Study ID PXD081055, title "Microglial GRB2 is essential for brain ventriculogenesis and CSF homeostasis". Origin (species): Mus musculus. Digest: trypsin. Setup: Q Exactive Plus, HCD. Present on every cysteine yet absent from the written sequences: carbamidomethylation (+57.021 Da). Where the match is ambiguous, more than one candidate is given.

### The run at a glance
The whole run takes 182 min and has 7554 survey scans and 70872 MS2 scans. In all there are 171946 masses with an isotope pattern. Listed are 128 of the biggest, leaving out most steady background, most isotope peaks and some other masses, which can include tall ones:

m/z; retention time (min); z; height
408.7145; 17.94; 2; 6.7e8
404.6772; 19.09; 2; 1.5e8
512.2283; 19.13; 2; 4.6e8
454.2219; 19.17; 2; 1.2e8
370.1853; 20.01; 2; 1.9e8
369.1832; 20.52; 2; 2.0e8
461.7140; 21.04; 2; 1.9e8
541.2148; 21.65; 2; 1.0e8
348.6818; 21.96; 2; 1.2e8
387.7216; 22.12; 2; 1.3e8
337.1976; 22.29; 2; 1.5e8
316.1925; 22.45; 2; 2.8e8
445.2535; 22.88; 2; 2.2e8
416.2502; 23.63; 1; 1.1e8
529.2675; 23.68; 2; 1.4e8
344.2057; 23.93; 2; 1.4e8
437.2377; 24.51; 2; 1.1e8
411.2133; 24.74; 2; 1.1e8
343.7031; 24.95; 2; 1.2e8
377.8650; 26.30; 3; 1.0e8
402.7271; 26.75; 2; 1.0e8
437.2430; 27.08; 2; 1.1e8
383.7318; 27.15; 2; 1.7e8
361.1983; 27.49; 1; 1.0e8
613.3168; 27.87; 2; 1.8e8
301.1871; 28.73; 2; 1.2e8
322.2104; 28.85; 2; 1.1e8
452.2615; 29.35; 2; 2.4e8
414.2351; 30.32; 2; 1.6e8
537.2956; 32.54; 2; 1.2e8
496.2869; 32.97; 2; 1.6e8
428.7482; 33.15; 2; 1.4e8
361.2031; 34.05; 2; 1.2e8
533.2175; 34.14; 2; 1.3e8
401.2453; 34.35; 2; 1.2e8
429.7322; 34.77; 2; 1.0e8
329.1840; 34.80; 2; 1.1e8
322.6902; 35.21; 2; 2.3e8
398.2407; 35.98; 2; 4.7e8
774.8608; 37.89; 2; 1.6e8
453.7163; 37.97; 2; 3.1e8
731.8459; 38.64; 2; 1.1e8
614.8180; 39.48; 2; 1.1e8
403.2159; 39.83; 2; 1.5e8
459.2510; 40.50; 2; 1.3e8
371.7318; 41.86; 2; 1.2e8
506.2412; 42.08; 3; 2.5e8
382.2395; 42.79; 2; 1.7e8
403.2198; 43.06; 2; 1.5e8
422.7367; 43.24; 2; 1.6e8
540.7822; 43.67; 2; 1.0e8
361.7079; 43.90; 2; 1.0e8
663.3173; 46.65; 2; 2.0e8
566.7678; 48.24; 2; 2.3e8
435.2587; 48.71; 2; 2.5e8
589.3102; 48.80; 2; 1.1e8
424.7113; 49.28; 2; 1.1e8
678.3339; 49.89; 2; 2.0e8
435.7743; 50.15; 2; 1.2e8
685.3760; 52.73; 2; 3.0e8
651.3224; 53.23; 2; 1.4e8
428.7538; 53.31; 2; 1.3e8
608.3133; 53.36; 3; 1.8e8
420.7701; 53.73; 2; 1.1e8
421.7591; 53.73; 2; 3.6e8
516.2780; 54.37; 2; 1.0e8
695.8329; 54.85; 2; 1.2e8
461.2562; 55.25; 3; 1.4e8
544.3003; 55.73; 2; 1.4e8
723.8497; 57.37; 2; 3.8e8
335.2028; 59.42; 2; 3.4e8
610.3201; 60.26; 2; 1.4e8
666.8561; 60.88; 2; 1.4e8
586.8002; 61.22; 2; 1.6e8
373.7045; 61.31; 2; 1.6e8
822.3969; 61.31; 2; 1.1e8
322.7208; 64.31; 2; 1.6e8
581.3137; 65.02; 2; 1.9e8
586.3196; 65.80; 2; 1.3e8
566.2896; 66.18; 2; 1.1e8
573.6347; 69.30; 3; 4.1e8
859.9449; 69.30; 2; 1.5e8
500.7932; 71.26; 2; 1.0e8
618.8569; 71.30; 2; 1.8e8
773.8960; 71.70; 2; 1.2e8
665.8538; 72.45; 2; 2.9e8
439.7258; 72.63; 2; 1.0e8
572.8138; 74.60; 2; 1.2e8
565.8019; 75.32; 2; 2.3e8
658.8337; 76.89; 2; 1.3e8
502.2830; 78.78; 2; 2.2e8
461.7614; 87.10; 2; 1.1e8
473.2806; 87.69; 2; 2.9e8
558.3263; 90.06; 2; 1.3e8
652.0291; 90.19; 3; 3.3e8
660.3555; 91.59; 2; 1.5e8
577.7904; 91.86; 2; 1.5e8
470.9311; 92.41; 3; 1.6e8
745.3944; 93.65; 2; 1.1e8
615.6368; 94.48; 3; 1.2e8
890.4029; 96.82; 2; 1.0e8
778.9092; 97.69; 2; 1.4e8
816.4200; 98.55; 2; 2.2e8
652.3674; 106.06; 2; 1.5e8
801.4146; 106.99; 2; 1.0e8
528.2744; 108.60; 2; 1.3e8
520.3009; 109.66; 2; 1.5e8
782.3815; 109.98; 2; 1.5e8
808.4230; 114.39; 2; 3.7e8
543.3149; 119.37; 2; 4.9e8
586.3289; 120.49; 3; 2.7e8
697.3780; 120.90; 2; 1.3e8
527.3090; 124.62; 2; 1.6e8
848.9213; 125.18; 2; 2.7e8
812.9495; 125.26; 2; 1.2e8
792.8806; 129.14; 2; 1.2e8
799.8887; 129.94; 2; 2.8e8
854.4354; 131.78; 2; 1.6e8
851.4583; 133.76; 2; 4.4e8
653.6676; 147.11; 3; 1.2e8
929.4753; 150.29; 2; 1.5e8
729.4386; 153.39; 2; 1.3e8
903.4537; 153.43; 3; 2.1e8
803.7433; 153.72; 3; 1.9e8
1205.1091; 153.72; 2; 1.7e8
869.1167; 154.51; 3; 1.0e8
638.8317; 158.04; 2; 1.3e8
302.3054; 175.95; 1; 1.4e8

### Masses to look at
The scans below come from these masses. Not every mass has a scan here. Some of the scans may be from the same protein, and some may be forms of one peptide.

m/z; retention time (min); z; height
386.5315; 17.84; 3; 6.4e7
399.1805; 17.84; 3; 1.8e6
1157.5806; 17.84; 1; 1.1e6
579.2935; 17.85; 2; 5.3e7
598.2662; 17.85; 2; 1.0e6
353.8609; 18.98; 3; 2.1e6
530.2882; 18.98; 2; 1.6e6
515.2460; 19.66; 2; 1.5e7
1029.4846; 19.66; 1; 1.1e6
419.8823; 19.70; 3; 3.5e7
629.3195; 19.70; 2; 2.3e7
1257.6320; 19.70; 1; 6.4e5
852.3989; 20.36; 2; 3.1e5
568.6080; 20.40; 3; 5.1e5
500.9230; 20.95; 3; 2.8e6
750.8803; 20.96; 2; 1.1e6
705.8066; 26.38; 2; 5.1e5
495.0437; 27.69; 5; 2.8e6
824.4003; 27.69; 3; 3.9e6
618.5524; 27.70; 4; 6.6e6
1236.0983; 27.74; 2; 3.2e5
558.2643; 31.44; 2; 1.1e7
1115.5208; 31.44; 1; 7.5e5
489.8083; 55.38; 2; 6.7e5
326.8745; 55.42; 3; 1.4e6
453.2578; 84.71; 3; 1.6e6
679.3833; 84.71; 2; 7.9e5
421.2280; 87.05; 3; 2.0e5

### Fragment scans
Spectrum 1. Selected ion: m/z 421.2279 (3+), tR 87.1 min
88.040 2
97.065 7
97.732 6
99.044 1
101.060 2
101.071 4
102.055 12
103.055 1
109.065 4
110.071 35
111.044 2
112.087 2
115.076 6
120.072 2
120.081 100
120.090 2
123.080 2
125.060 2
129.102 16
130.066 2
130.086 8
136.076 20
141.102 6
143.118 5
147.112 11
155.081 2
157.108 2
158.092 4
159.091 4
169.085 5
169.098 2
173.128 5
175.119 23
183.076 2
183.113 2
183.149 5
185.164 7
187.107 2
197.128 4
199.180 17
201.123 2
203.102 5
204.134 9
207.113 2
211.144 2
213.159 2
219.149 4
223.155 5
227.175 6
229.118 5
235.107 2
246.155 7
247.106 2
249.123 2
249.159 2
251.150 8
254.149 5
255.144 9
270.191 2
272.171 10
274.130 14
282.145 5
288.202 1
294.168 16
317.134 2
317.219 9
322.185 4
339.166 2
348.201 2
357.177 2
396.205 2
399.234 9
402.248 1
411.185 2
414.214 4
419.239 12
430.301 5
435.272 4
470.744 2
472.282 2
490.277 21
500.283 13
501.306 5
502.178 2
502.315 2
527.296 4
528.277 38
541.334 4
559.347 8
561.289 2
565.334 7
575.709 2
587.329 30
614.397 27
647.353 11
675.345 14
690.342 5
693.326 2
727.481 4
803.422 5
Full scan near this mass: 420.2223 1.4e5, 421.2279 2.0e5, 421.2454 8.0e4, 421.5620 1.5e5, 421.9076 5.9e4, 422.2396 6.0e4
Interpreted peaks: 175.119 [y1 +R] | 272.171 [y2 +P] | 419.239 [y3 +F] | 490.277 [y4 +A] | 587.329 [y5 +P] | 294.168 [y5^2] | 270.191 [b2 +RL] | 399.234 [b3 +E] | 528.277 [b4 +E] | 675.345 [b5 +F] | 157.108 [y1-H2O] | 158.092 [y1-NH3] | 255.144 [y2-NH3] | 500.283 [a4] | 647.353 [a5] | 102.055 [immonium E] | 112.087 [immonium R-NH3] | 120.081 [immonium F]
What it could be:
  RLEEFPAFPR [0.99]

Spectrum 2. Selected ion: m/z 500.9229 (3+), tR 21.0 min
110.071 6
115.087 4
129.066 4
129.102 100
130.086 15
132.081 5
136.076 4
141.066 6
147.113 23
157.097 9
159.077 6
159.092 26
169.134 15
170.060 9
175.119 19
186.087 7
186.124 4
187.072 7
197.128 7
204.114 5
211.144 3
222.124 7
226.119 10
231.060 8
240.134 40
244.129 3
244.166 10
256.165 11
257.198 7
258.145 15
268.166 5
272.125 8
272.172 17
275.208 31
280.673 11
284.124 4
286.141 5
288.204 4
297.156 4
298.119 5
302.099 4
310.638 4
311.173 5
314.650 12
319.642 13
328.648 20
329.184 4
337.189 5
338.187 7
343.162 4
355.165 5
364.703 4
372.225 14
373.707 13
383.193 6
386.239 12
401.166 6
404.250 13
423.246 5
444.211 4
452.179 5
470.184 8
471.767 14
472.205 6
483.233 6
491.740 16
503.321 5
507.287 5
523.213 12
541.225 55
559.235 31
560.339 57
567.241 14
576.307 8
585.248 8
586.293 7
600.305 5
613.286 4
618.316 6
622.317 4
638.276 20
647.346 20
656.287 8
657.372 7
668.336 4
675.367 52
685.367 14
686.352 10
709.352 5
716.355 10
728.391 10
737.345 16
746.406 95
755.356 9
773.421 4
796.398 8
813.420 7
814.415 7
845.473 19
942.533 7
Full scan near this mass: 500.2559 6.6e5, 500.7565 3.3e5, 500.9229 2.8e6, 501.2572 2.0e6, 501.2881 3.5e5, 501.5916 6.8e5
Interpreted peaks: 147.113 [y1 +K] | 275.208 [y2 +K] | 404.250 [y3 +E] | 503.321 [y4 +V] | 560.339 [y5 +G] | 280.673 [y5^2] | 675.367 [y6 +D] | 338.187 [y6^2] | 746.406 [y7 +A] | 373.707 [y7^2] | 845.473 [y8 +V] | 942.533 [y9 +P] | 471.767 [y9^2] | 507.287 [y10^2 +A] | 622.317 [y12^2 +DD] | 686.352 [y13^2 +K] | 258.145 [b2 +EK] | 559.235 [b5 +DDA] | 656.287 [b6 +P] | 328.648 [b6^2] | 755.356 [b7 +V] | 129.102 [y1-H2O] | 130.086 [y1-NH3] | 257.198 [y2-H2O] | 386.239 [y3-H2O] | 329.184 [y6-H2O^2] | 728.391 [y7-H2O] | 364.703 [y7-H2O^2] | 240.134 [b2-H2O] | 355.165 [b3-H2O] | 470.184 [b4-H2O] | 541.225 [b5-H2O] | 638.276 [b6-H2O] | 319.642 [b6-H2O^2] | 737.345 [b7-H2O] | 157.097 [internal GV] | 159.077 [internal DA-CO] | 169.134 [internal PV-CO] | 187.072 [internal DA] | 197.128 [internal PV] | 231.060 [internal DD] | 244.129 [internal KD] | 268.166 [internal APV] | 272.125 [internal DGV] | 284.124 [internal DAP] | 286.141 [internal VAD] | 302.099 [internal DDA] | 343.162 [internal VADG] | 383.193 [internal DAPV] | 401.166 [internal DGVE]
What it could be:
  EKDDAPVADGVEKK [0.99]

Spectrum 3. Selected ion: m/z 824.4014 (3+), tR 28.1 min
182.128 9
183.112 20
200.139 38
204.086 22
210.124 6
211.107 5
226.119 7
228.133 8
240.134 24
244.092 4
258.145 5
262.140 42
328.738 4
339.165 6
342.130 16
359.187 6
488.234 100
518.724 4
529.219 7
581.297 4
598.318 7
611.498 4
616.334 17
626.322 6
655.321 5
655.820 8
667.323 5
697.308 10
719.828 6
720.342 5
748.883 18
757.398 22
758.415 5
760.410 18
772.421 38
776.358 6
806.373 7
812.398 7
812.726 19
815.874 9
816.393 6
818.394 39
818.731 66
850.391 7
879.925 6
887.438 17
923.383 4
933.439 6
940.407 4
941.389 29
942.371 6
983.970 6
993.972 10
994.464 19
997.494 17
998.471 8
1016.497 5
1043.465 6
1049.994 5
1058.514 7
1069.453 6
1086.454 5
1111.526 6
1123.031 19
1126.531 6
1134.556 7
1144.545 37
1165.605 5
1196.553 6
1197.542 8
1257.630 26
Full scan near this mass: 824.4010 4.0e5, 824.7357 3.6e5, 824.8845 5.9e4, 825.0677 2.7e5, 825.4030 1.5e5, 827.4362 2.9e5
Interpreted peaks: 262.140 [y2 +DK] | 488.234 [y4 +PE] | 616.334 [y5 +K] | 772.421 [y7 +GV] | 887.438 [y8 +D] | 1144.545 [y10 +EQ] | 1257.630 [y11 +I] | 757.398 [y13^2 +QK] | 993.972 [y17^2] | 228.133 [b2 +QV] | 1086.454 [b9] | 850.391 [b14^2] | 598.318 [y5-H2O] | 997.494 [y9-H2O] | 998.471 [y9-NH3] | 1126.531 [y10-H2O] | 748.883 [y13-NH3^2] | 210.124 [b2-H2O] | 211.107 [b2-NH3] | 339.165 [b3-H2O] | 581.297 [b5-H2O] | 697.308 [b6-NH3] | 940.407 [b8-H2O] | 941.389 [b8-NH3] | 1069.453 [b9-NH3] | 1196.553 [b10-H2O] | 1197.542 [b10-NH3] | 655.321 [b11-H2O^2] | 655.820 [b11-NH3^2] | 720.342 [b12-NH3^2] | 983.970 [b17-NH3^2] | 200.139 [a2] | 818.394 [precursor-H2O^3] | 818.731 [precursor-NH3^3] | 240.134 [internal EK-H2O] | 244.092 [internal DQ] | 258.145 [internal EK] | 342.130 [internal PED]
What it could be:
  QVEKNDEDQKIEQDGVKPEDK [0.99]

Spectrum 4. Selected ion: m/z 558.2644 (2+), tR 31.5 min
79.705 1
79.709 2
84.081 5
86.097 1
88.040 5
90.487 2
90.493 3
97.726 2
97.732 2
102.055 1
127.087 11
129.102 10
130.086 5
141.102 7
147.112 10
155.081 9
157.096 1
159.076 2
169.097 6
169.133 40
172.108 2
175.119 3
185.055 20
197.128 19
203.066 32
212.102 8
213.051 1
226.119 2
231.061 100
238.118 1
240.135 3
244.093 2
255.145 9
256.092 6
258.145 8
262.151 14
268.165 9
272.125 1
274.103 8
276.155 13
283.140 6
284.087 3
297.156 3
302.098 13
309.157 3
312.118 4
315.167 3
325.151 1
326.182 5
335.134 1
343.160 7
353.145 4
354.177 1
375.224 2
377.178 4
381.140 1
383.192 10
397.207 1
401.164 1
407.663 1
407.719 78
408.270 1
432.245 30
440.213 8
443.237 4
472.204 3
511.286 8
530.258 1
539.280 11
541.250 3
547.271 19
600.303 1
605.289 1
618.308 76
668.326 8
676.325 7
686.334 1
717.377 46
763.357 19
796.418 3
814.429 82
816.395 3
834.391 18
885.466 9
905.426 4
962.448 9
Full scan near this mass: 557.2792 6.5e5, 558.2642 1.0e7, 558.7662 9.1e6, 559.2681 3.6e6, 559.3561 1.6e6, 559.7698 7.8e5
Interpreted peaks: 147.112 [y1 +K] | 276.155 [y2 +E] | 375.224 [y3 +V] | 432.245 [y4 +G] | 547.271 [y5 +D] | 618.308 [y6 +A] | 717.377 [y7 +V] | 814.429 [y8 +P] | 407.719 [y8^2] | 885.466 [y9 +A] | 443.237 [y9^2] | 231.061 [b2 +DD] | 302.098 [b3 +A] | 129.102 [y1-H2O] | 130.086 [y1-NH3] | 258.145 [y2-H2O] | 600.303 [y6-H2O] | 796.418 [y8-H2O] | 213.051 [b2-H2O] | 284.087 [b3-H2O] | 381.140 [b4-H2O] | 88.040 [a1] | 203.066 [a2] | 274.103 [a3] | 141.102 [internal AP-CO] | 157.096 [internal GV] | 169.097 [internal AP] | 169.133 [internal PV-CO] | 197.128 [internal PV] | 244.093 [internal ADG] | 268.165 [internal APV] | 272.125 [internal DGV] | 343.160 [internal VADG] | 383.192 [internal DAPV] | 401.164 [internal DGVE] | 440.213 [internal PVADG] | 539.280 [internal PVADGV] | 84.081 [immonium K-NH3] | 102.055 [immonium E]
What it could be:
  DDAPVADGVEK [0.99]

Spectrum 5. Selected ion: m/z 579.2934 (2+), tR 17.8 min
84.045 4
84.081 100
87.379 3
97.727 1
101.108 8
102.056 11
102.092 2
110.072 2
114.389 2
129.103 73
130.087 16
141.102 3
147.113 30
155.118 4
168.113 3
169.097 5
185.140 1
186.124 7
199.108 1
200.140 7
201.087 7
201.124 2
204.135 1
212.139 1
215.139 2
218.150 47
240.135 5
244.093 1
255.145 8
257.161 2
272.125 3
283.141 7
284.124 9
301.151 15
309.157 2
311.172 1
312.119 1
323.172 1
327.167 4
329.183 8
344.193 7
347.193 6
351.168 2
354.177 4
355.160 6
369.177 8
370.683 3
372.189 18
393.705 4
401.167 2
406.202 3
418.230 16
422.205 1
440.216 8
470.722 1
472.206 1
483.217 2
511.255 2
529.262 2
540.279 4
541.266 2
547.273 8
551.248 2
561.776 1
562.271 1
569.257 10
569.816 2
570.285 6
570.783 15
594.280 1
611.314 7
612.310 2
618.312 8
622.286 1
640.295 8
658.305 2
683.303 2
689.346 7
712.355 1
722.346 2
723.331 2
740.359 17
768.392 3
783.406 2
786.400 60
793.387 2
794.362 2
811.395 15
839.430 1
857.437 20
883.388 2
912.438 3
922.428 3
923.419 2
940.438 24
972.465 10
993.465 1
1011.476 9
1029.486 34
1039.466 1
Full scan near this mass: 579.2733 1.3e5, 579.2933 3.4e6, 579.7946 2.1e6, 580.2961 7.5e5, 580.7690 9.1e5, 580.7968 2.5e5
Interpreted peaks: 147.113 [y1 +K] | 218.150 [y2 +A] | 347.193 [y3 +E] | 418.230 [y4 +A] | 547.273 [y5 +E] | 618.312 [y6 +A] | 689.346 [y7 +A] | 786.400 [y8 +P] | 393.705 [y8^2] | 857.437 [y9 +A] | 972.465 [y10 +D] | 1029.486 [y11 +G] | 186.124 [b2 +KG] | 301.151 [b3 +D] | 372.189 [b4 +A] | 540.279 [b6 +PA] | 611.314 [b7 +A] | 740.359 [b8 +E] | 370.683 [b8^2] | 811.395 [b9 +A] | 406.202 [b9^2] | 940.438 [b10 +E] | 470.722 [b10^2] | 1011.476 [b11 +A] | 129.103 [y1-H2O] | 130.087 [y1-NH3] | 200.140 [y2-H2O] | 201.124 [y2-NH3] | 329.183 [y3-H2O] | 529.262 [y5-H2O] | 768.392 [y8-H2O] | 839.430 [y9-H2O] | 168.113 [b2-H2O] | 169.097 [b2-NH3] | 283.141 [b3-H2O] | 284.124 [b3-NH3] | 354.177 [b4-H2O] | 355.160 [b4-NH3] | 722.346 [b8-H2O] | 723.331 [b8-NH3] | 793.387 [b9-H2O] | 794.362 [b9-NH3] | 922.428 [b10-H2O] | 923.419 [b10-NH3] | 993.465 [b11-H2O] | 101.108 [a1] | 344.193 [a4] | 783.406 [a9] | 912.438 [a10] | 570.285 [precursor-H2O^2] | 570.783 [precursor-NH3^2] | 201.087 [internal AE] | 240.135 [internal APA] | 244.093 [internal GDA] | 272.125 [internal AAE] | 311.172 [internal APAA] | 369.177 [internal PAAE] | 401.167 [internal AEAE] | 440.216 [internal PAAEA] | 569.257 [internal PAAEAE] | 84.045 [immonium E-H2O] | 84.081 [immonium K-NH3] | 102.056 [immonium E]
What it could be:
  KGDAPAAEAEAK [0.99]

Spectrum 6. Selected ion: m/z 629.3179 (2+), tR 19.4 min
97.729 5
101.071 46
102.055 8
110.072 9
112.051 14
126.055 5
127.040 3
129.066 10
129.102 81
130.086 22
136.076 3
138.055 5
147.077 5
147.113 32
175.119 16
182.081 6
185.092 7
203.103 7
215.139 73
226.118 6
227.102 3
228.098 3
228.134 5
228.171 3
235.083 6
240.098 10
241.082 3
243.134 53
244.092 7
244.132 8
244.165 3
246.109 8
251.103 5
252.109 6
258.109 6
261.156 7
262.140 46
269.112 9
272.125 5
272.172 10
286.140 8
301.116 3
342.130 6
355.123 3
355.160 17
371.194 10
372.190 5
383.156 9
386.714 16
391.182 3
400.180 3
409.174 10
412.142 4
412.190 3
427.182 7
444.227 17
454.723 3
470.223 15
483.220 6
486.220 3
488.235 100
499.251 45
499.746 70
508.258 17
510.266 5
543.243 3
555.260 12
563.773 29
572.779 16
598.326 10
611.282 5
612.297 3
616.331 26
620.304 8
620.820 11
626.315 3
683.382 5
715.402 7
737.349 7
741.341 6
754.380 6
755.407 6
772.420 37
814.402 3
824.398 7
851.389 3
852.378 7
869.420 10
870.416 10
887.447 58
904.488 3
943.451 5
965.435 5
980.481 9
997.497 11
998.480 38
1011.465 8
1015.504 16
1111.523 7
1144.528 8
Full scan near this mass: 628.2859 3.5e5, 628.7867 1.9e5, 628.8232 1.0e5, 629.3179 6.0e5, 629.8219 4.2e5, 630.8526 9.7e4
Relative to scan 3, this peptide measures about 1213.56 Da lighter. Shared peaks include scan 3's y2, y4, y5, y7 and y8.
Interpreted peaks: 147.113 [y1 +K] | 262.140 [y2 +D] | 391.182 [y3 +E] | 488.235 [y4 +P] | 616.331 [y5 +K] | 715.402 [y6 +V] | 772.420 [y7 +G] | 386.714 [y7^2] | 887.447 [y8 +D] | 444.227 [y8^2] | 1015.504 [y9 +Q] | 508.258 [y9^2] | 572.779 [y10^2 +E] | 243.134 [b2 +IE] | 371.194 [b3 +Q] | 486.220 [b4 +D] | 543.243 [b5 +G] | 1111.523 [b10] | 129.102 [y1-H2O] | 130.086 [y1-NH3] | 244.132 [y2-H2O] | 470.223 [y4-H2O] | 870.416 [y8-NH3] | 997.497 [y9-H2O] | 998.480 [y9-NH3] | 499.251 [y9-H2O^2] | 499.746 [y9-NH3^2] | 563.773 [y10-H2O^2] | 215.139 [a2] | 227.102 [internal PE] | 228.171 [internal VK] | 240.098 [internal EQ-H2O] | 244.092 [internal QD] | 258.109 [internal EQ] | 272.125 [internal DGV] | 301.116 [internal QDG] | 342.130 [internal PED] | 400.180 [internal QDGV] | 101.071 [immonium Q] | 102.055 [immonium E]
What it could be:
  IEQDGVKPEDK [0.99]

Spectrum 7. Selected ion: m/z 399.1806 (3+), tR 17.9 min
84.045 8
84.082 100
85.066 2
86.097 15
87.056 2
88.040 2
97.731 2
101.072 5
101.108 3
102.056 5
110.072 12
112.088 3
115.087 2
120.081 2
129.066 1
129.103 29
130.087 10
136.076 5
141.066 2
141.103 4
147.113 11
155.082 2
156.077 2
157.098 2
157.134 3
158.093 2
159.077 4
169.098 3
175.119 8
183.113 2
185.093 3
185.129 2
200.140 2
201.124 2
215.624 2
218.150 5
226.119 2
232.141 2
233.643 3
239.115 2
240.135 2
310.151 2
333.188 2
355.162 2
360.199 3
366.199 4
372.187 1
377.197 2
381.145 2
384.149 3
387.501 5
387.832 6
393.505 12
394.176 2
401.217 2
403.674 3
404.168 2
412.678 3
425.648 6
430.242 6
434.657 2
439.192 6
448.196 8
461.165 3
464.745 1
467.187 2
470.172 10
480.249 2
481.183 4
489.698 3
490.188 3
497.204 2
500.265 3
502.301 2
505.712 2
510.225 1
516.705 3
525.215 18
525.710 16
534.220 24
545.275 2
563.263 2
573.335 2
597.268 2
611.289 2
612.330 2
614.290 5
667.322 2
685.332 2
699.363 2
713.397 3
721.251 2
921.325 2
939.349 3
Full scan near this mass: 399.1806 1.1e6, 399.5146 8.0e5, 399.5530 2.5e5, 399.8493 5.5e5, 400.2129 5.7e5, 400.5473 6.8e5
Compared with scan 5, this peptide measures about 37.95 Da heavier. Recurring here: that scan's b4, y1 and y2. Shifted by that mass, divided by the ion's charge: scan 5's b10^2 to 489.698, y8^2 to 412.678.
Interpreted peaks: 147.113 [y1 +K] | 218.150 [y2 +A] | 412.678 [y8^2] | 448.196 [y9^2 +A] | 505.712 [y10^2 +D] | 534.220 [y11^2 +G] | 372.187 [b4] | 489.698 [b10^2] | 525.215 [b11^2 +A] | 129.103 [y1-H2O] | 130.087 [y1-NH3] | 200.140 [y2-H2O] | 201.124 [y2-NH3] | 403.674 [y8-H2O^2] | 404.168 [y8-NH3^2] | 439.192 [y9-H2O^2] | 525.710 [y11-NH3^2] | 169.098 [b2-NH3] | 355.162 [b4-NH3] | 226.119 [b5-H2O^2] | 381.145 [b8-NH3^2] | 481.183 [b10-NH3^2] | 516.705 [b11-NH3^2] | 101.108 [a1] | 393.505 [precursor-NH3^3] | 240.135 [internal APA] | 84.045 [immonium E-H2O] | 84.082 [immonium K-NH3] | 88.040 [immonium D] | 102.056 [immonium E]
What it could be:
  KGDAPAAEAEAK plus a calcium ion in place of two protons (+37.947 Da), site not determined [0.90]

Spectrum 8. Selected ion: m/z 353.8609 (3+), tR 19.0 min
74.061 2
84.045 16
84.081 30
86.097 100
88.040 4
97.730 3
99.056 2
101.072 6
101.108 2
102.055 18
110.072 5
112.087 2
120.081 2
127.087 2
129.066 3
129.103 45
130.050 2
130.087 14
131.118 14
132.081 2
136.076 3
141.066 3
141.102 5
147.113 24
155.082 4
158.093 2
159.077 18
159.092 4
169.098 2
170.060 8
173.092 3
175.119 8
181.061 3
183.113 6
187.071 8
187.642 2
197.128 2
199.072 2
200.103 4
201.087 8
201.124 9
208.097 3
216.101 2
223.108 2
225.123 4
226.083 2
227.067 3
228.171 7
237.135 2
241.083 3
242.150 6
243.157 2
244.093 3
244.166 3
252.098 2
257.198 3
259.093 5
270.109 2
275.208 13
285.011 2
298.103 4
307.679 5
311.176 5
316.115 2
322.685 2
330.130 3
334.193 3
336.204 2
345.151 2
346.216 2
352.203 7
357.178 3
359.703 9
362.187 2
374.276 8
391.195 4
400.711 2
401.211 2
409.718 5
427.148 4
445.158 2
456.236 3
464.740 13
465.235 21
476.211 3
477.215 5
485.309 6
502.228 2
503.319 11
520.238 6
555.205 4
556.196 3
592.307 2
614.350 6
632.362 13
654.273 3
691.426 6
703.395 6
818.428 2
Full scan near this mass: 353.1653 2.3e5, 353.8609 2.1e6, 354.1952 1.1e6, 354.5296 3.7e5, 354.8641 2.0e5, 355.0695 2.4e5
Interpreted peaks: 147.113 [y1 +K] | 74.061 [y1^2] | 275.208 [y2 +K] | 374.276 [y3 +V] | 187.642 [y3^2] | 503.319 [y4 +E] | 632.362 [y5 +E] | 703.395 [y6 +A] | 352.203 [y6^2] | 818.428 [y7 +D] | 409.718 [y7^2] | 242.150 [b2 +LQ] | 357.178 [b3 +D] | 129.103 [y1-H2O] | 130.087 [y1-NH3] | 257.198 [y2-H2O] | 485.309 [y4-H2O] | 243.157 [y4-H2O^2] | 614.350 [y5-H2O] | 307.679 [y5-H2O^2] | 400.711 [y7-H2O^2] | 464.740 [y8-H2O^2] | 465.235 [y8-NH3^2] | 225.123 [b2-NH3] | 159.077 [internal DA-CO] | 173.092 [internal AE-CO] | 187.071 [internal DA] | 201.087 [internal AE] | 228.171 [internal VK] | 241.083 [internal EE-H2O] | 244.093 [internal QD] | 259.093 [internal EE] | 298.103 [internal DAE-H2O] | 316.115 [internal DAE] | 330.130 [internal AEE] | 445.158 [internal DAEE] | 84.045 [immonium E-H2O] | 84.081 [immonium K-NH3] | 86.097 [immonium L/I] | 88.040 [immonium D] | 101.072 [immonium Q] | 101.108 [immonium K] | 102.055 [immonium E]
What it could be:
  LQDAEEVKK [0.99]

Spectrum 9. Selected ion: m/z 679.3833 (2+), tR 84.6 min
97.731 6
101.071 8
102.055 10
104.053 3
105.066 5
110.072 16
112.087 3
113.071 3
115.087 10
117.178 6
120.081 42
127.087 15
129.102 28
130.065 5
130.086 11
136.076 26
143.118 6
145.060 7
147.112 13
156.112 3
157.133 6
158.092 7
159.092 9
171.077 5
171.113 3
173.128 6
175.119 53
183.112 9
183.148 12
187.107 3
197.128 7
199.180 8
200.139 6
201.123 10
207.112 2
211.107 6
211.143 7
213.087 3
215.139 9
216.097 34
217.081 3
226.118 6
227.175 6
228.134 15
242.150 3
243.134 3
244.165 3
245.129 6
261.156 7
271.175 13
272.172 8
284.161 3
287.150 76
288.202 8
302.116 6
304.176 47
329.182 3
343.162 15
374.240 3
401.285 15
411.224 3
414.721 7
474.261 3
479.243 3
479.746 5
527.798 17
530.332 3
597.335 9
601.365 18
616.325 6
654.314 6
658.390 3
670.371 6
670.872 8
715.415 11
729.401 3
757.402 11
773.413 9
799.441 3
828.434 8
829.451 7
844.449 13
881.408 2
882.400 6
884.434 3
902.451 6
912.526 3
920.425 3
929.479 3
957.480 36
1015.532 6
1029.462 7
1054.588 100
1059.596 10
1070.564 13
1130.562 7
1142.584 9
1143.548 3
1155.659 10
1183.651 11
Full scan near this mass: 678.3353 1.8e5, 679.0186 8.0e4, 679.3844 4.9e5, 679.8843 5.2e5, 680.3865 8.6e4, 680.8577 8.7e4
Interpreted peaks: 175.119 [y1 +R] | 288.202 [y2 +L] | 401.285 [y3 +I] | 530.332 [y4 +E] | 601.365 [y5 +A] | 844.449 [y7 +NE] | 1054.588 [y9 +PL] | 527.798 [y9^2] | 304.176 [b2 +FR] | 757.402 [b6] | 828.434 [b7 +A] | 414.721 [b7^2] | 957.480 [b8 +E] | 479.243 [b8^2] | 1070.564 [b9 +I] | 1183.651 [b10 +L] | 158.092 [y1-NH3] | 271.175 [y2-NH3] | 597.335 [y10-NH3^2] | 287.150 [b2-NH3] | 729.401 [a6] | 929.479 [a8] | 670.371 [precursor-H2O^2] | 670.872 [precursor-NH3^2] | 183.148 [internal PL-CO] | 199.180 [internal IL-CO] | 211.143 [internal PL] | 215.139 [internal EI-CO] | 227.175 [internal IL] | 243.134 [internal EI] | 102.055 [immonium E] | 112.087 [immonium R-NH3] | 120.081 [immonium F]
What it could be:
  FRPLNEAEILR [0.99]
Likely co-fragmented peptide: LNDLEDALQQAK, 2+, precursor 679.35. Ions: 147.112 [y1] | 228.134 [b2] | 343.162 [b3] | 658.390 [y6] | 773.413 [y7] | 884.434 [b8] | 902.451 [y8] | 1130.562 [y10]

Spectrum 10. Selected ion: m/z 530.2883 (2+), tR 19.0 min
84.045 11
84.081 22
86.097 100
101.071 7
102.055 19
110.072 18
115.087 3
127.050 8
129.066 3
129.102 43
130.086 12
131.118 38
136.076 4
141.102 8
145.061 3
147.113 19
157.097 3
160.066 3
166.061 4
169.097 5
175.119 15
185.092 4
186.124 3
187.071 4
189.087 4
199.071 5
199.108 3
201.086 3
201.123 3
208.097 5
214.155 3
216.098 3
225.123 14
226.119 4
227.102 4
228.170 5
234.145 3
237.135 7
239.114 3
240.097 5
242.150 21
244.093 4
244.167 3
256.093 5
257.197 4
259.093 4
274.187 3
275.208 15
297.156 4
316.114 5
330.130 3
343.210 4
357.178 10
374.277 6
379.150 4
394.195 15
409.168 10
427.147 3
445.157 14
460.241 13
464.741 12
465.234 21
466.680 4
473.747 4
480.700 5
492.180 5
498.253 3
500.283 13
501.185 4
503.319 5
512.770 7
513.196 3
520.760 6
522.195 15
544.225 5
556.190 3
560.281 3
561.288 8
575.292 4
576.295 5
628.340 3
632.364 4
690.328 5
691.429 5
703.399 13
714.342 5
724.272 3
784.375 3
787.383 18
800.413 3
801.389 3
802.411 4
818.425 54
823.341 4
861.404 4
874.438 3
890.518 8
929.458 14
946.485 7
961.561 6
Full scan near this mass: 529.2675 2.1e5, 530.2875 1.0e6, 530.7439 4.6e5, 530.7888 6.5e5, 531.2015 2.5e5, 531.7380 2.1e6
The same neutral mass as scan 8, at another charge and at about the same time. Shared peaks include that scan's b3, y1, y2, y3, y4, y5, y6 and y7.
Interpreted peaks: 147.113 [y1 +K] | 275.208 [y2 +K] | 374.277 [y3 +V] | 503.319 [y4 +E] | 632.364 [y5 +E] | 703.399 [y6 +A] | 818.425 [y7 +D] | 946.485 [y8 +Q] | 473.747 [y8^2] | 242.150 [b2 +LQ] | 357.178 [b3 +D] | 129.102 [y1-H2O] | 130.086 [y1-NH3] | 257.197 [y2-H2O] | 800.413 [y7-H2O] | 929.458 [y8-NH3] | 464.741 [y8-H2O^2] | 465.234 [y8-NH3^2] | 225.123 [b2-NH3] | 214.155 [a2] | 316.114 [internal DAE] | 330.130 [internal AEE] | 445.157 [internal DAEE] | 84.045 [immonium E-H2O] | 84.081 [immonium K-NH3] | 86.097 [immonium L/I] | 101.071 [immonium Q] | 102.055 [immonium E]
What it could be:
  LQDAEEVKK [0.99]

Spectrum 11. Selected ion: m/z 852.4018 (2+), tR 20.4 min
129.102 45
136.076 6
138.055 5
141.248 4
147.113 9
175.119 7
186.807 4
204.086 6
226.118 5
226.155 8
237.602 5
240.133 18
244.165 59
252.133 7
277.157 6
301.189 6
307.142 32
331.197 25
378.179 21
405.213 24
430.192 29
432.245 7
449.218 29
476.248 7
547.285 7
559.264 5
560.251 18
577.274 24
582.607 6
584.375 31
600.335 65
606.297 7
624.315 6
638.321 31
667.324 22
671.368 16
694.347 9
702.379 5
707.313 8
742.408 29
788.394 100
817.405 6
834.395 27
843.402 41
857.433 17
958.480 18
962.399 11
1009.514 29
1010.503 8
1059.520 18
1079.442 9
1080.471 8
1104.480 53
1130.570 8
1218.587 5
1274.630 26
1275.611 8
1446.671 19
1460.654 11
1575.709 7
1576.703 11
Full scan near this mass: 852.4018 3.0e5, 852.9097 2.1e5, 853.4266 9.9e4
Interpreted peaks: 147.113 [y1 +K] | 244.165 [y2 +P] | 331.197 [y3 +S] | 432.245 [y4 +T] | 600.335 [y6 +PA] | 671.368 [y7 +A] | 742.408 [y8 +A] | 857.433 [y9 +D] | 958.480 [y10 +T] | 1059.520 [y11 +T] | 1130.570 [y12 +A] | 1274.630 [y14 +GS] | 1446.671 [y16 +GD] | 1575.709 [y17 +E] | 430.192 [b4] | 962.399 [b10] | 1104.480 [b12 +AA] | 1460.654 [b16] | 129.102 [y1-H2O] | 226.155 [y2-H2O] | 240.133 [b2-H2O] | 843.402 [precursor-H2O^2] | 1576.703 [y17 isotope]
What it could be:
  KEGDGSATTDAAPATSPK [0.90]

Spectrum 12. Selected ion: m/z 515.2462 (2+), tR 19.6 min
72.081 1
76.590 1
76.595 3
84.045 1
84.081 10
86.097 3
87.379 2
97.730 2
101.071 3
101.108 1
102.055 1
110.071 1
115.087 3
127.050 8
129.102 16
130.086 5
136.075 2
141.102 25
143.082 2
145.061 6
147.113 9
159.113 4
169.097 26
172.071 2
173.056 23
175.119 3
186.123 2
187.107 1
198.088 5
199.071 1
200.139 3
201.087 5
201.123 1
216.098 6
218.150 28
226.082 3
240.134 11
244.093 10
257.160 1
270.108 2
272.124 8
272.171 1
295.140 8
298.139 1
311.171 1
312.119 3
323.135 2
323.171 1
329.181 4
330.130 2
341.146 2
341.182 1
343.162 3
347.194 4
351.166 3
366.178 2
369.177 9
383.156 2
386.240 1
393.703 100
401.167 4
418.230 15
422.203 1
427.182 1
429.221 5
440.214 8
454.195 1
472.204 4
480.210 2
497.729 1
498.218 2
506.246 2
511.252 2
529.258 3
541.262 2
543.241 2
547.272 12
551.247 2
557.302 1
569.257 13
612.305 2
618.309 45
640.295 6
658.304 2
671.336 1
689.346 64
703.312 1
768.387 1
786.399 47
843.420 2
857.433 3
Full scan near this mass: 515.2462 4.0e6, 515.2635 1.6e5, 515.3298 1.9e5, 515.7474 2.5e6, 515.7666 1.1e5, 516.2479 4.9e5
Against scan 5, this peptide measures about 128.09 Da lighter. The peaks in common include that scan's y3, y4, y5, y6, y7, y8, y8^2 and y9. Moved by the same mass: scan 5's b3 to 173.056 (b2 here), b4 to 244.093 (b3 here).
Interpreted peaks: 147.113 [y1 +K] | 218.150 [y2 +A] | 347.194 [y3 +E] | 418.230 [y4 +A] | 547.272 [y5 +E] | 618.309 [y6 +A] | 689.346 [y7 +A] | 786.399 [y8 +P] | 393.703 [y8^2] | 857.433 [y9 +A] | 429.221 [y9^2] | 173.056 [b2 +GD] | 244.093 [b3 +A] | 341.146 [b4 +P] | 129.102 [y1-H2O] | 130.086 [y1-NH3] | 200.139 [y2-H2O] | 201.123 [y2-NH3] | 329.181 [y3-H2O] | 529.258 [y5-H2O] | 671.336 [y7-H2O] | 768.387 [y8-H2O] | 226.082 [b3-H2O] | 323.135 [b4-H2O] | 145.061 [a2] | 216.098 [a3] | 506.246 [precursor-H2O^2] | 115.087 [internal AA-CO] | 141.102 [internal AP-CO] | 143.082 [internal AA] | 169.097 [internal AP] | 201.087 [internal AE] | 240.134 [internal APA] | 272.124 [internal AAE] | 311.171 [internal APAA] | 312.119 [internal EAE-H2O] | 330.130 [internal EAE] | 343.162 [internal AAEA] | 369.177 [internal PAAE] | 401.167 [internal AEAE] | 440.214 [internal PAAEA] | 569.257 [internal PAAEAE] | 84.045 [immonium E-H2O] | 84.081 [immonium K-NH3] | 101.108 [immonium K] | 102.055 [immonium E]
What it could be:
  GDAPAAEAEAK [0.99]

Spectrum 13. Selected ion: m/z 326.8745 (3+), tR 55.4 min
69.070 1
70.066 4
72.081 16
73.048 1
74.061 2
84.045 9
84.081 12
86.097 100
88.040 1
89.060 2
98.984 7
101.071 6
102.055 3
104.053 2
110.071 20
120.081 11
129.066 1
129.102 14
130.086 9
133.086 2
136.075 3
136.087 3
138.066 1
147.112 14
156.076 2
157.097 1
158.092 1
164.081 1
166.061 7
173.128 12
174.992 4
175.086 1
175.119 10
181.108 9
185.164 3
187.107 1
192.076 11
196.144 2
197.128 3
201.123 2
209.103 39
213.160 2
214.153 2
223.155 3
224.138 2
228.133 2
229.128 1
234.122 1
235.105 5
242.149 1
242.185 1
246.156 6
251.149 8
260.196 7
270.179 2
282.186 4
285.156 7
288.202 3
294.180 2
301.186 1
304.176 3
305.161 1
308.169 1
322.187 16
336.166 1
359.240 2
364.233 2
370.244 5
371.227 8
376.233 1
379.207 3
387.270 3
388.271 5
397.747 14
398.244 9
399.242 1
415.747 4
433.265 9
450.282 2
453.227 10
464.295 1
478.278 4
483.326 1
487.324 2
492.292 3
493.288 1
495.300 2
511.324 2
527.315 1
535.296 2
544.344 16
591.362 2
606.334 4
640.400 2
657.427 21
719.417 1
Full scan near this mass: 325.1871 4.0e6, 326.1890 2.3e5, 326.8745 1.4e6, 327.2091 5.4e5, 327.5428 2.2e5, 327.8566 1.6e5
Interpreted peaks: 147.112 [y1 +K] | 74.061 [y1^2] | 260.196 [y2 +I] | 487.324 [y4 +VQ] | 544.344 [y5 +G] | 657.427 [y6 +L] | 397.747 [y7^2 +H] | 433.265 [y8^2 +A] | 322.187 [b3 +LAH] | 492.292 [b5 +LG] | 591.362 [b6 +V] | 719.417 [b7 +Q] | 129.102 [y1-H2O] | 130.086 [y1-NH3] | 242.185 [y2-H2O] | 370.244 [y3-H2O] | 371.227 [y3-NH3] | 527.315 [y5-NH3] | 640.400 [y6-NH3] | 304.176 [b3-H2O] | 464.295 [a5] | 157.097 [internal GV] | 181.108 [internal AH-CO] | 209.103 [internal AH] | 214.153 [internal QI-CO] | 223.155 [internal HL-CO] | 228.133 [internal VQ] | 242.149 [internal QI] | 251.149 [internal HL] | 270.179 [internal LGV] | 285.156 [internal GVQ] | 308.169 [internal HLG] | 379.207 [internal AHLG] | 72.081 [immonium V] | 84.045 [immonium Q-NH3] | 84.081 [immonium K-NH3] | 86.097 [immonium L/I] | 101.071 [immonium Q] | 110.071 [immonium H]
What it could be:
  LAHLGVQIK [0.99]

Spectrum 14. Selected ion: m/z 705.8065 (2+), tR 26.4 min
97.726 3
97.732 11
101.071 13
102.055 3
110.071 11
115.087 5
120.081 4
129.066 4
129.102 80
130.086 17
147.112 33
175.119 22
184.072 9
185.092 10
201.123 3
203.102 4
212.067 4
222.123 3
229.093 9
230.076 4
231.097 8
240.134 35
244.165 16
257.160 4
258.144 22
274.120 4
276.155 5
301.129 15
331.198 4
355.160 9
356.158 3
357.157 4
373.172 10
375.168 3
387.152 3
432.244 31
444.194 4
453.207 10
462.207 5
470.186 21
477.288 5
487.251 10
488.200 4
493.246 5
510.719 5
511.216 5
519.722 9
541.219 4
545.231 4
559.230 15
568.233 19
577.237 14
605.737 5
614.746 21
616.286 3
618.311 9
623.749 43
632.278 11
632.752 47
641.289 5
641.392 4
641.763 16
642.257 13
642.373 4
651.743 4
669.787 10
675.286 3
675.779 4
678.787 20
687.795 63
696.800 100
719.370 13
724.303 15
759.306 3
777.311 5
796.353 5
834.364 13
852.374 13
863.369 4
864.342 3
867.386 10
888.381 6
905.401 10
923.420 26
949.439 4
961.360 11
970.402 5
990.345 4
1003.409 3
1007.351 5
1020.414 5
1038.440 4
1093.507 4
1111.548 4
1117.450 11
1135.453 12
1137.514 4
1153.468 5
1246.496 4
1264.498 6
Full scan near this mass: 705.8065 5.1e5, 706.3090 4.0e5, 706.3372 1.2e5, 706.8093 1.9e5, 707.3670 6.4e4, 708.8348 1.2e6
Interpreted peaks: no ion series assigned
What it could be: none found

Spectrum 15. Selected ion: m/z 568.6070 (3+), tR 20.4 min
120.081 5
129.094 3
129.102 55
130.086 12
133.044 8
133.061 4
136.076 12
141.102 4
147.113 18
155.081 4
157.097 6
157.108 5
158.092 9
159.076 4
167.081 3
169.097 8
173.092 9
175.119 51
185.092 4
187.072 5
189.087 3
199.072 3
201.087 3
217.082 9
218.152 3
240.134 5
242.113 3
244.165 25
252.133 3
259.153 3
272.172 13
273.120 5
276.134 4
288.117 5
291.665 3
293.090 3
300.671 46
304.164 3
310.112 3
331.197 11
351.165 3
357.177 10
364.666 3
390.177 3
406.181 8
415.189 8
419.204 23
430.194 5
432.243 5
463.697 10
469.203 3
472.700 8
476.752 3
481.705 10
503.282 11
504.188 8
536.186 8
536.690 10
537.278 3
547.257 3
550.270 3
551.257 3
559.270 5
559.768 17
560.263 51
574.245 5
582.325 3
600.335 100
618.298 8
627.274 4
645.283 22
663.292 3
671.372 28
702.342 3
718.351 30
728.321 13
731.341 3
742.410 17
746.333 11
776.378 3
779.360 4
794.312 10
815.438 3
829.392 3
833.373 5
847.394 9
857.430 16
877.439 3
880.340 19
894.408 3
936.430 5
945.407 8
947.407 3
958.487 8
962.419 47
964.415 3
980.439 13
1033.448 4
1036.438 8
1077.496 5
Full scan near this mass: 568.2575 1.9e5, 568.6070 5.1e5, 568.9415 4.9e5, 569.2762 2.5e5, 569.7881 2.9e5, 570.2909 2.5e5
The same neutral mass as scan 11, in a different charge state and at about the same time. The peaks in common include that scan's y2, y3, y4, y6, y7, y8, y9 and y10.
Interpreted peaks: 147.113 [y1 +K] | 244.165 [y2 +P] | 331.197 [y3 +S] | 432.243 [y4 +T] | 503.282 [y5 +A] | 600.335 [y6 +P] | 300.671 [y6^2] | 671.372 [y7 +A] | 742.410 [y8 +A] | 857.430 [y9 +D] | 958.487 [y10 +T] | 430.194 [b4] | 574.245 [b6 +GS] | 645.283 [b7 +A] | 746.333 [b8 +T] | 481.705 [b10^2 +TD] | 1033.448 [b11 +A] | 779.360 [b17^2] | 129.102 [y1-H2O] | 130.086 [y1-NH3] | 157.097 [y3-H2O^2] | 582.325 [y6-H2O] | 291.665 [y6-H2O^2] | 240.134 [b2-H2O] | 469.203 [b5-H2O] | 627.274 [b7-H2O] | 728.321 [b8-H2O] | 364.666 [b8-H2O^2] | 415.189 [b9-H2O^2] | 472.700 [b10-H2O^2] | 141.102 [internal AP-CO] | 155.081 [internal AT-H2O] | 159.076 [internal SA] | 167.081 [internal SP-H2O] | 169.097 [internal AP] | 173.092 [internal AT] | 185.092 [internal SP] | 187.072 [internal EG] | 189.087 [internal TS] | 199.072 [internal TD-H2O] | 217.082 [internal TD] | 288.117 [internal TDA] | 357.177 [internal PATS]
What it could be:
  KEGDGSATTDAAPATSPK [0.99]
Likely co-fragmented peptide: RFDAQTGADR, 2+, precursor 568.78. Ions: 175.119 [y1] | 419.204 [b3] | 618.298 [b5] | 718.351 [y7] | 833.373 [y8] | 980.439 [y9]

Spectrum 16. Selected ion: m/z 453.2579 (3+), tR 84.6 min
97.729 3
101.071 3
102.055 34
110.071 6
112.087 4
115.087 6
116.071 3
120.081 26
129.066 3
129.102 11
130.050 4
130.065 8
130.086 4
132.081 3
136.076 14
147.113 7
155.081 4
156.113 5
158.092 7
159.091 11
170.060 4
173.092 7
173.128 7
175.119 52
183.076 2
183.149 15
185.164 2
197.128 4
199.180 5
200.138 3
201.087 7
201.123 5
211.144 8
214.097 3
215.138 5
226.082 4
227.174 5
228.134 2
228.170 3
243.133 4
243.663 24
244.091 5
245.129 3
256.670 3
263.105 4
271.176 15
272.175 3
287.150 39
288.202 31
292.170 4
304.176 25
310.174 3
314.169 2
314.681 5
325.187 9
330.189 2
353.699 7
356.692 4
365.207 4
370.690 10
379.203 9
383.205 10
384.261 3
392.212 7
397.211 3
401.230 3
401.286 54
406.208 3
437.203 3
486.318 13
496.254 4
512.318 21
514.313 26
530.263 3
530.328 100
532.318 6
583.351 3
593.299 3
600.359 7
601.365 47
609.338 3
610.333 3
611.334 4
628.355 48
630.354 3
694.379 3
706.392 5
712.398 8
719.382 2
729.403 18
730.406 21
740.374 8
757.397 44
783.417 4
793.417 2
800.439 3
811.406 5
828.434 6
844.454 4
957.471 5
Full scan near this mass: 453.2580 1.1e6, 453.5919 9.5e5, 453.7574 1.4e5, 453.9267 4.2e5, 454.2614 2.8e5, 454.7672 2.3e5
The same neutral mass as scan 9, at another charge and at about the same time. Recurring here: that scan's b7, b8, y1, y2, y3, y4, y5 and y7.
Interpreted peaks: 175.119 [y1 +R] | 288.202 [y2 +L] | 401.286 [y3 +I] | 530.328 [y4 +E] | 601.365 [y5 +A] | 730.406 [y6 +E] | 844.454 [y7 +N] | 304.176 [b2 +FR] | 401.230 [b3 +P] | 514.313 [b4 +L] | 628.355 [b5 +N] | 314.681 [b5^2] | 757.397 [b6 +E] | 379.203 [b6^2] | 828.434 [b7 +A] | 957.471 [b8 +E] | 158.092 [y1-NH3] | 271.176 [y2-NH3] | 384.261 [y3-NH3] | 512.318 [y4-H2O] | 583.351 [y5-H2O] | 712.398 [y6-H2O] | 287.150 [b2-NH3] | 611.334 [b5-NH3] | 740.374 [b6-NH3] | 370.690 [b6-NH3^2] | 811.406 [b7-NH3] | 406.208 [b7-NH3^2] | 486.318 [a4] | 600.359 [a5] | 729.403 [a6] | 800.439 [a7] | 173.092 [internal EA-CO] | 183.076 [internal EA-H2O] | 183.149 [internal PL-CO] | 199.180 [internal IL-CO] | 200.138 [internal LN-CO] | 201.087 [internal EA] | 211.144 [internal PL] | 215.138 [internal EI-CO] | 226.082 [internal NE-H2O] | 227.174 [internal IL] | 228.134 [internal LN] | 243.133 [internal EI] | 244.091 [internal NE] | 314.169 [internal AEI] | 325.187 [internal PLN] | 102.055 [immonium E] | 112.087 [immonium R-NH3] | 120.081 [immonium F]
What it could be:
  FRPLNEAEILR [0.99]

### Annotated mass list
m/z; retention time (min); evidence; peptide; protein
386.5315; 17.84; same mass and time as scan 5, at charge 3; KGDAPAAEAEAK; Gap43
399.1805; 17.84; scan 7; KGDAPAAEAEAK with a calcium ion in place of two protons (+37.947 Da) (unlocalised); Gap43
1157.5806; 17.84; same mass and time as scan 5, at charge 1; KGDAPAAEAEAK; Gap43
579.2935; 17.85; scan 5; KGDAPAAEAEAK; Gap43
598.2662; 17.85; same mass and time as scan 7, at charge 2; KGDAPAAEAEAK, carrying a calcium ion in place of two protons (+37.947 Da) at an undetermined site; Gap43
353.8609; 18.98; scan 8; LQDAEEVKK; Kif5c
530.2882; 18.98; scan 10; LQDAEEVKK; Kif5c
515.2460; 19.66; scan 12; GDAPAAEAEAK; Gap43
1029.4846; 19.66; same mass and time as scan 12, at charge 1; GDAPAAEAEAK; Gap43
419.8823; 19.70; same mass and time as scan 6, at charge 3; IEQDGVKPEDK; Gap43
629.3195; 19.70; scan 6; IEQDGVKPEDK; Gap43
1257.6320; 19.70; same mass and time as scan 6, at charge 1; IEQDGVKPEDK; Gap43
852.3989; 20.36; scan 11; KEGDGSATTDAAPATSPK; Gap43
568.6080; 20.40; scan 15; KEGDGSATTDAAPATSPK; Gap43
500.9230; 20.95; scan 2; EKDDAPVADGVEKK; Gap43
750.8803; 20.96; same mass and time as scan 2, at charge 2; EKDDAPVADGVEKK; Gap43
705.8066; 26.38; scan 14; unknown; -
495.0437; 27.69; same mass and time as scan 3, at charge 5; QVEKNDEDQKIEQDGVKPEDK; Gap43
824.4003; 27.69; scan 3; QVEKNDEDQKIEQDGVKPEDK; Gap43
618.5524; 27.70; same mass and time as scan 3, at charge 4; QVEKNDEDQKIEQDGVKPEDK; Gap43
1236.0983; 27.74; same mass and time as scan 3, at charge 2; QVEKNDEDQKIEQDGVKPEDK; Gap43
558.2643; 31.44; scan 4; DDAPVADGVEK; Gap43
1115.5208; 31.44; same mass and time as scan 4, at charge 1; DDAPVADGVEK; Gap43
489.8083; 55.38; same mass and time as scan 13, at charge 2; LAHLGVQIK; Rpn1
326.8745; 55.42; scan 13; LAHLGVQIK; Rpn1
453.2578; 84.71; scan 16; FRPLNEAEILR; Kif5c
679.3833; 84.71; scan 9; FRPLNEAEILR; Kif5c
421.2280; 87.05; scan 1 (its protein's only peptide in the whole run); RLEEFPAFPR; Snx15 (rests on one peptide)

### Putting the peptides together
- Scans 2, 3, 4, 5, 6, 7, 11, 12 and 15: 7 peptides of Neuromodulin (Gap43, P06837). These scans cover residues 10-30 and 56-98 of its 227 residues.
- Scans 8, 9, 10 and 16: 2 peptides of Kinesin heavy chain isoform 5C (Kif5c, P28738). These scans cover residues 15-25 and 692-700 of its 956 residues.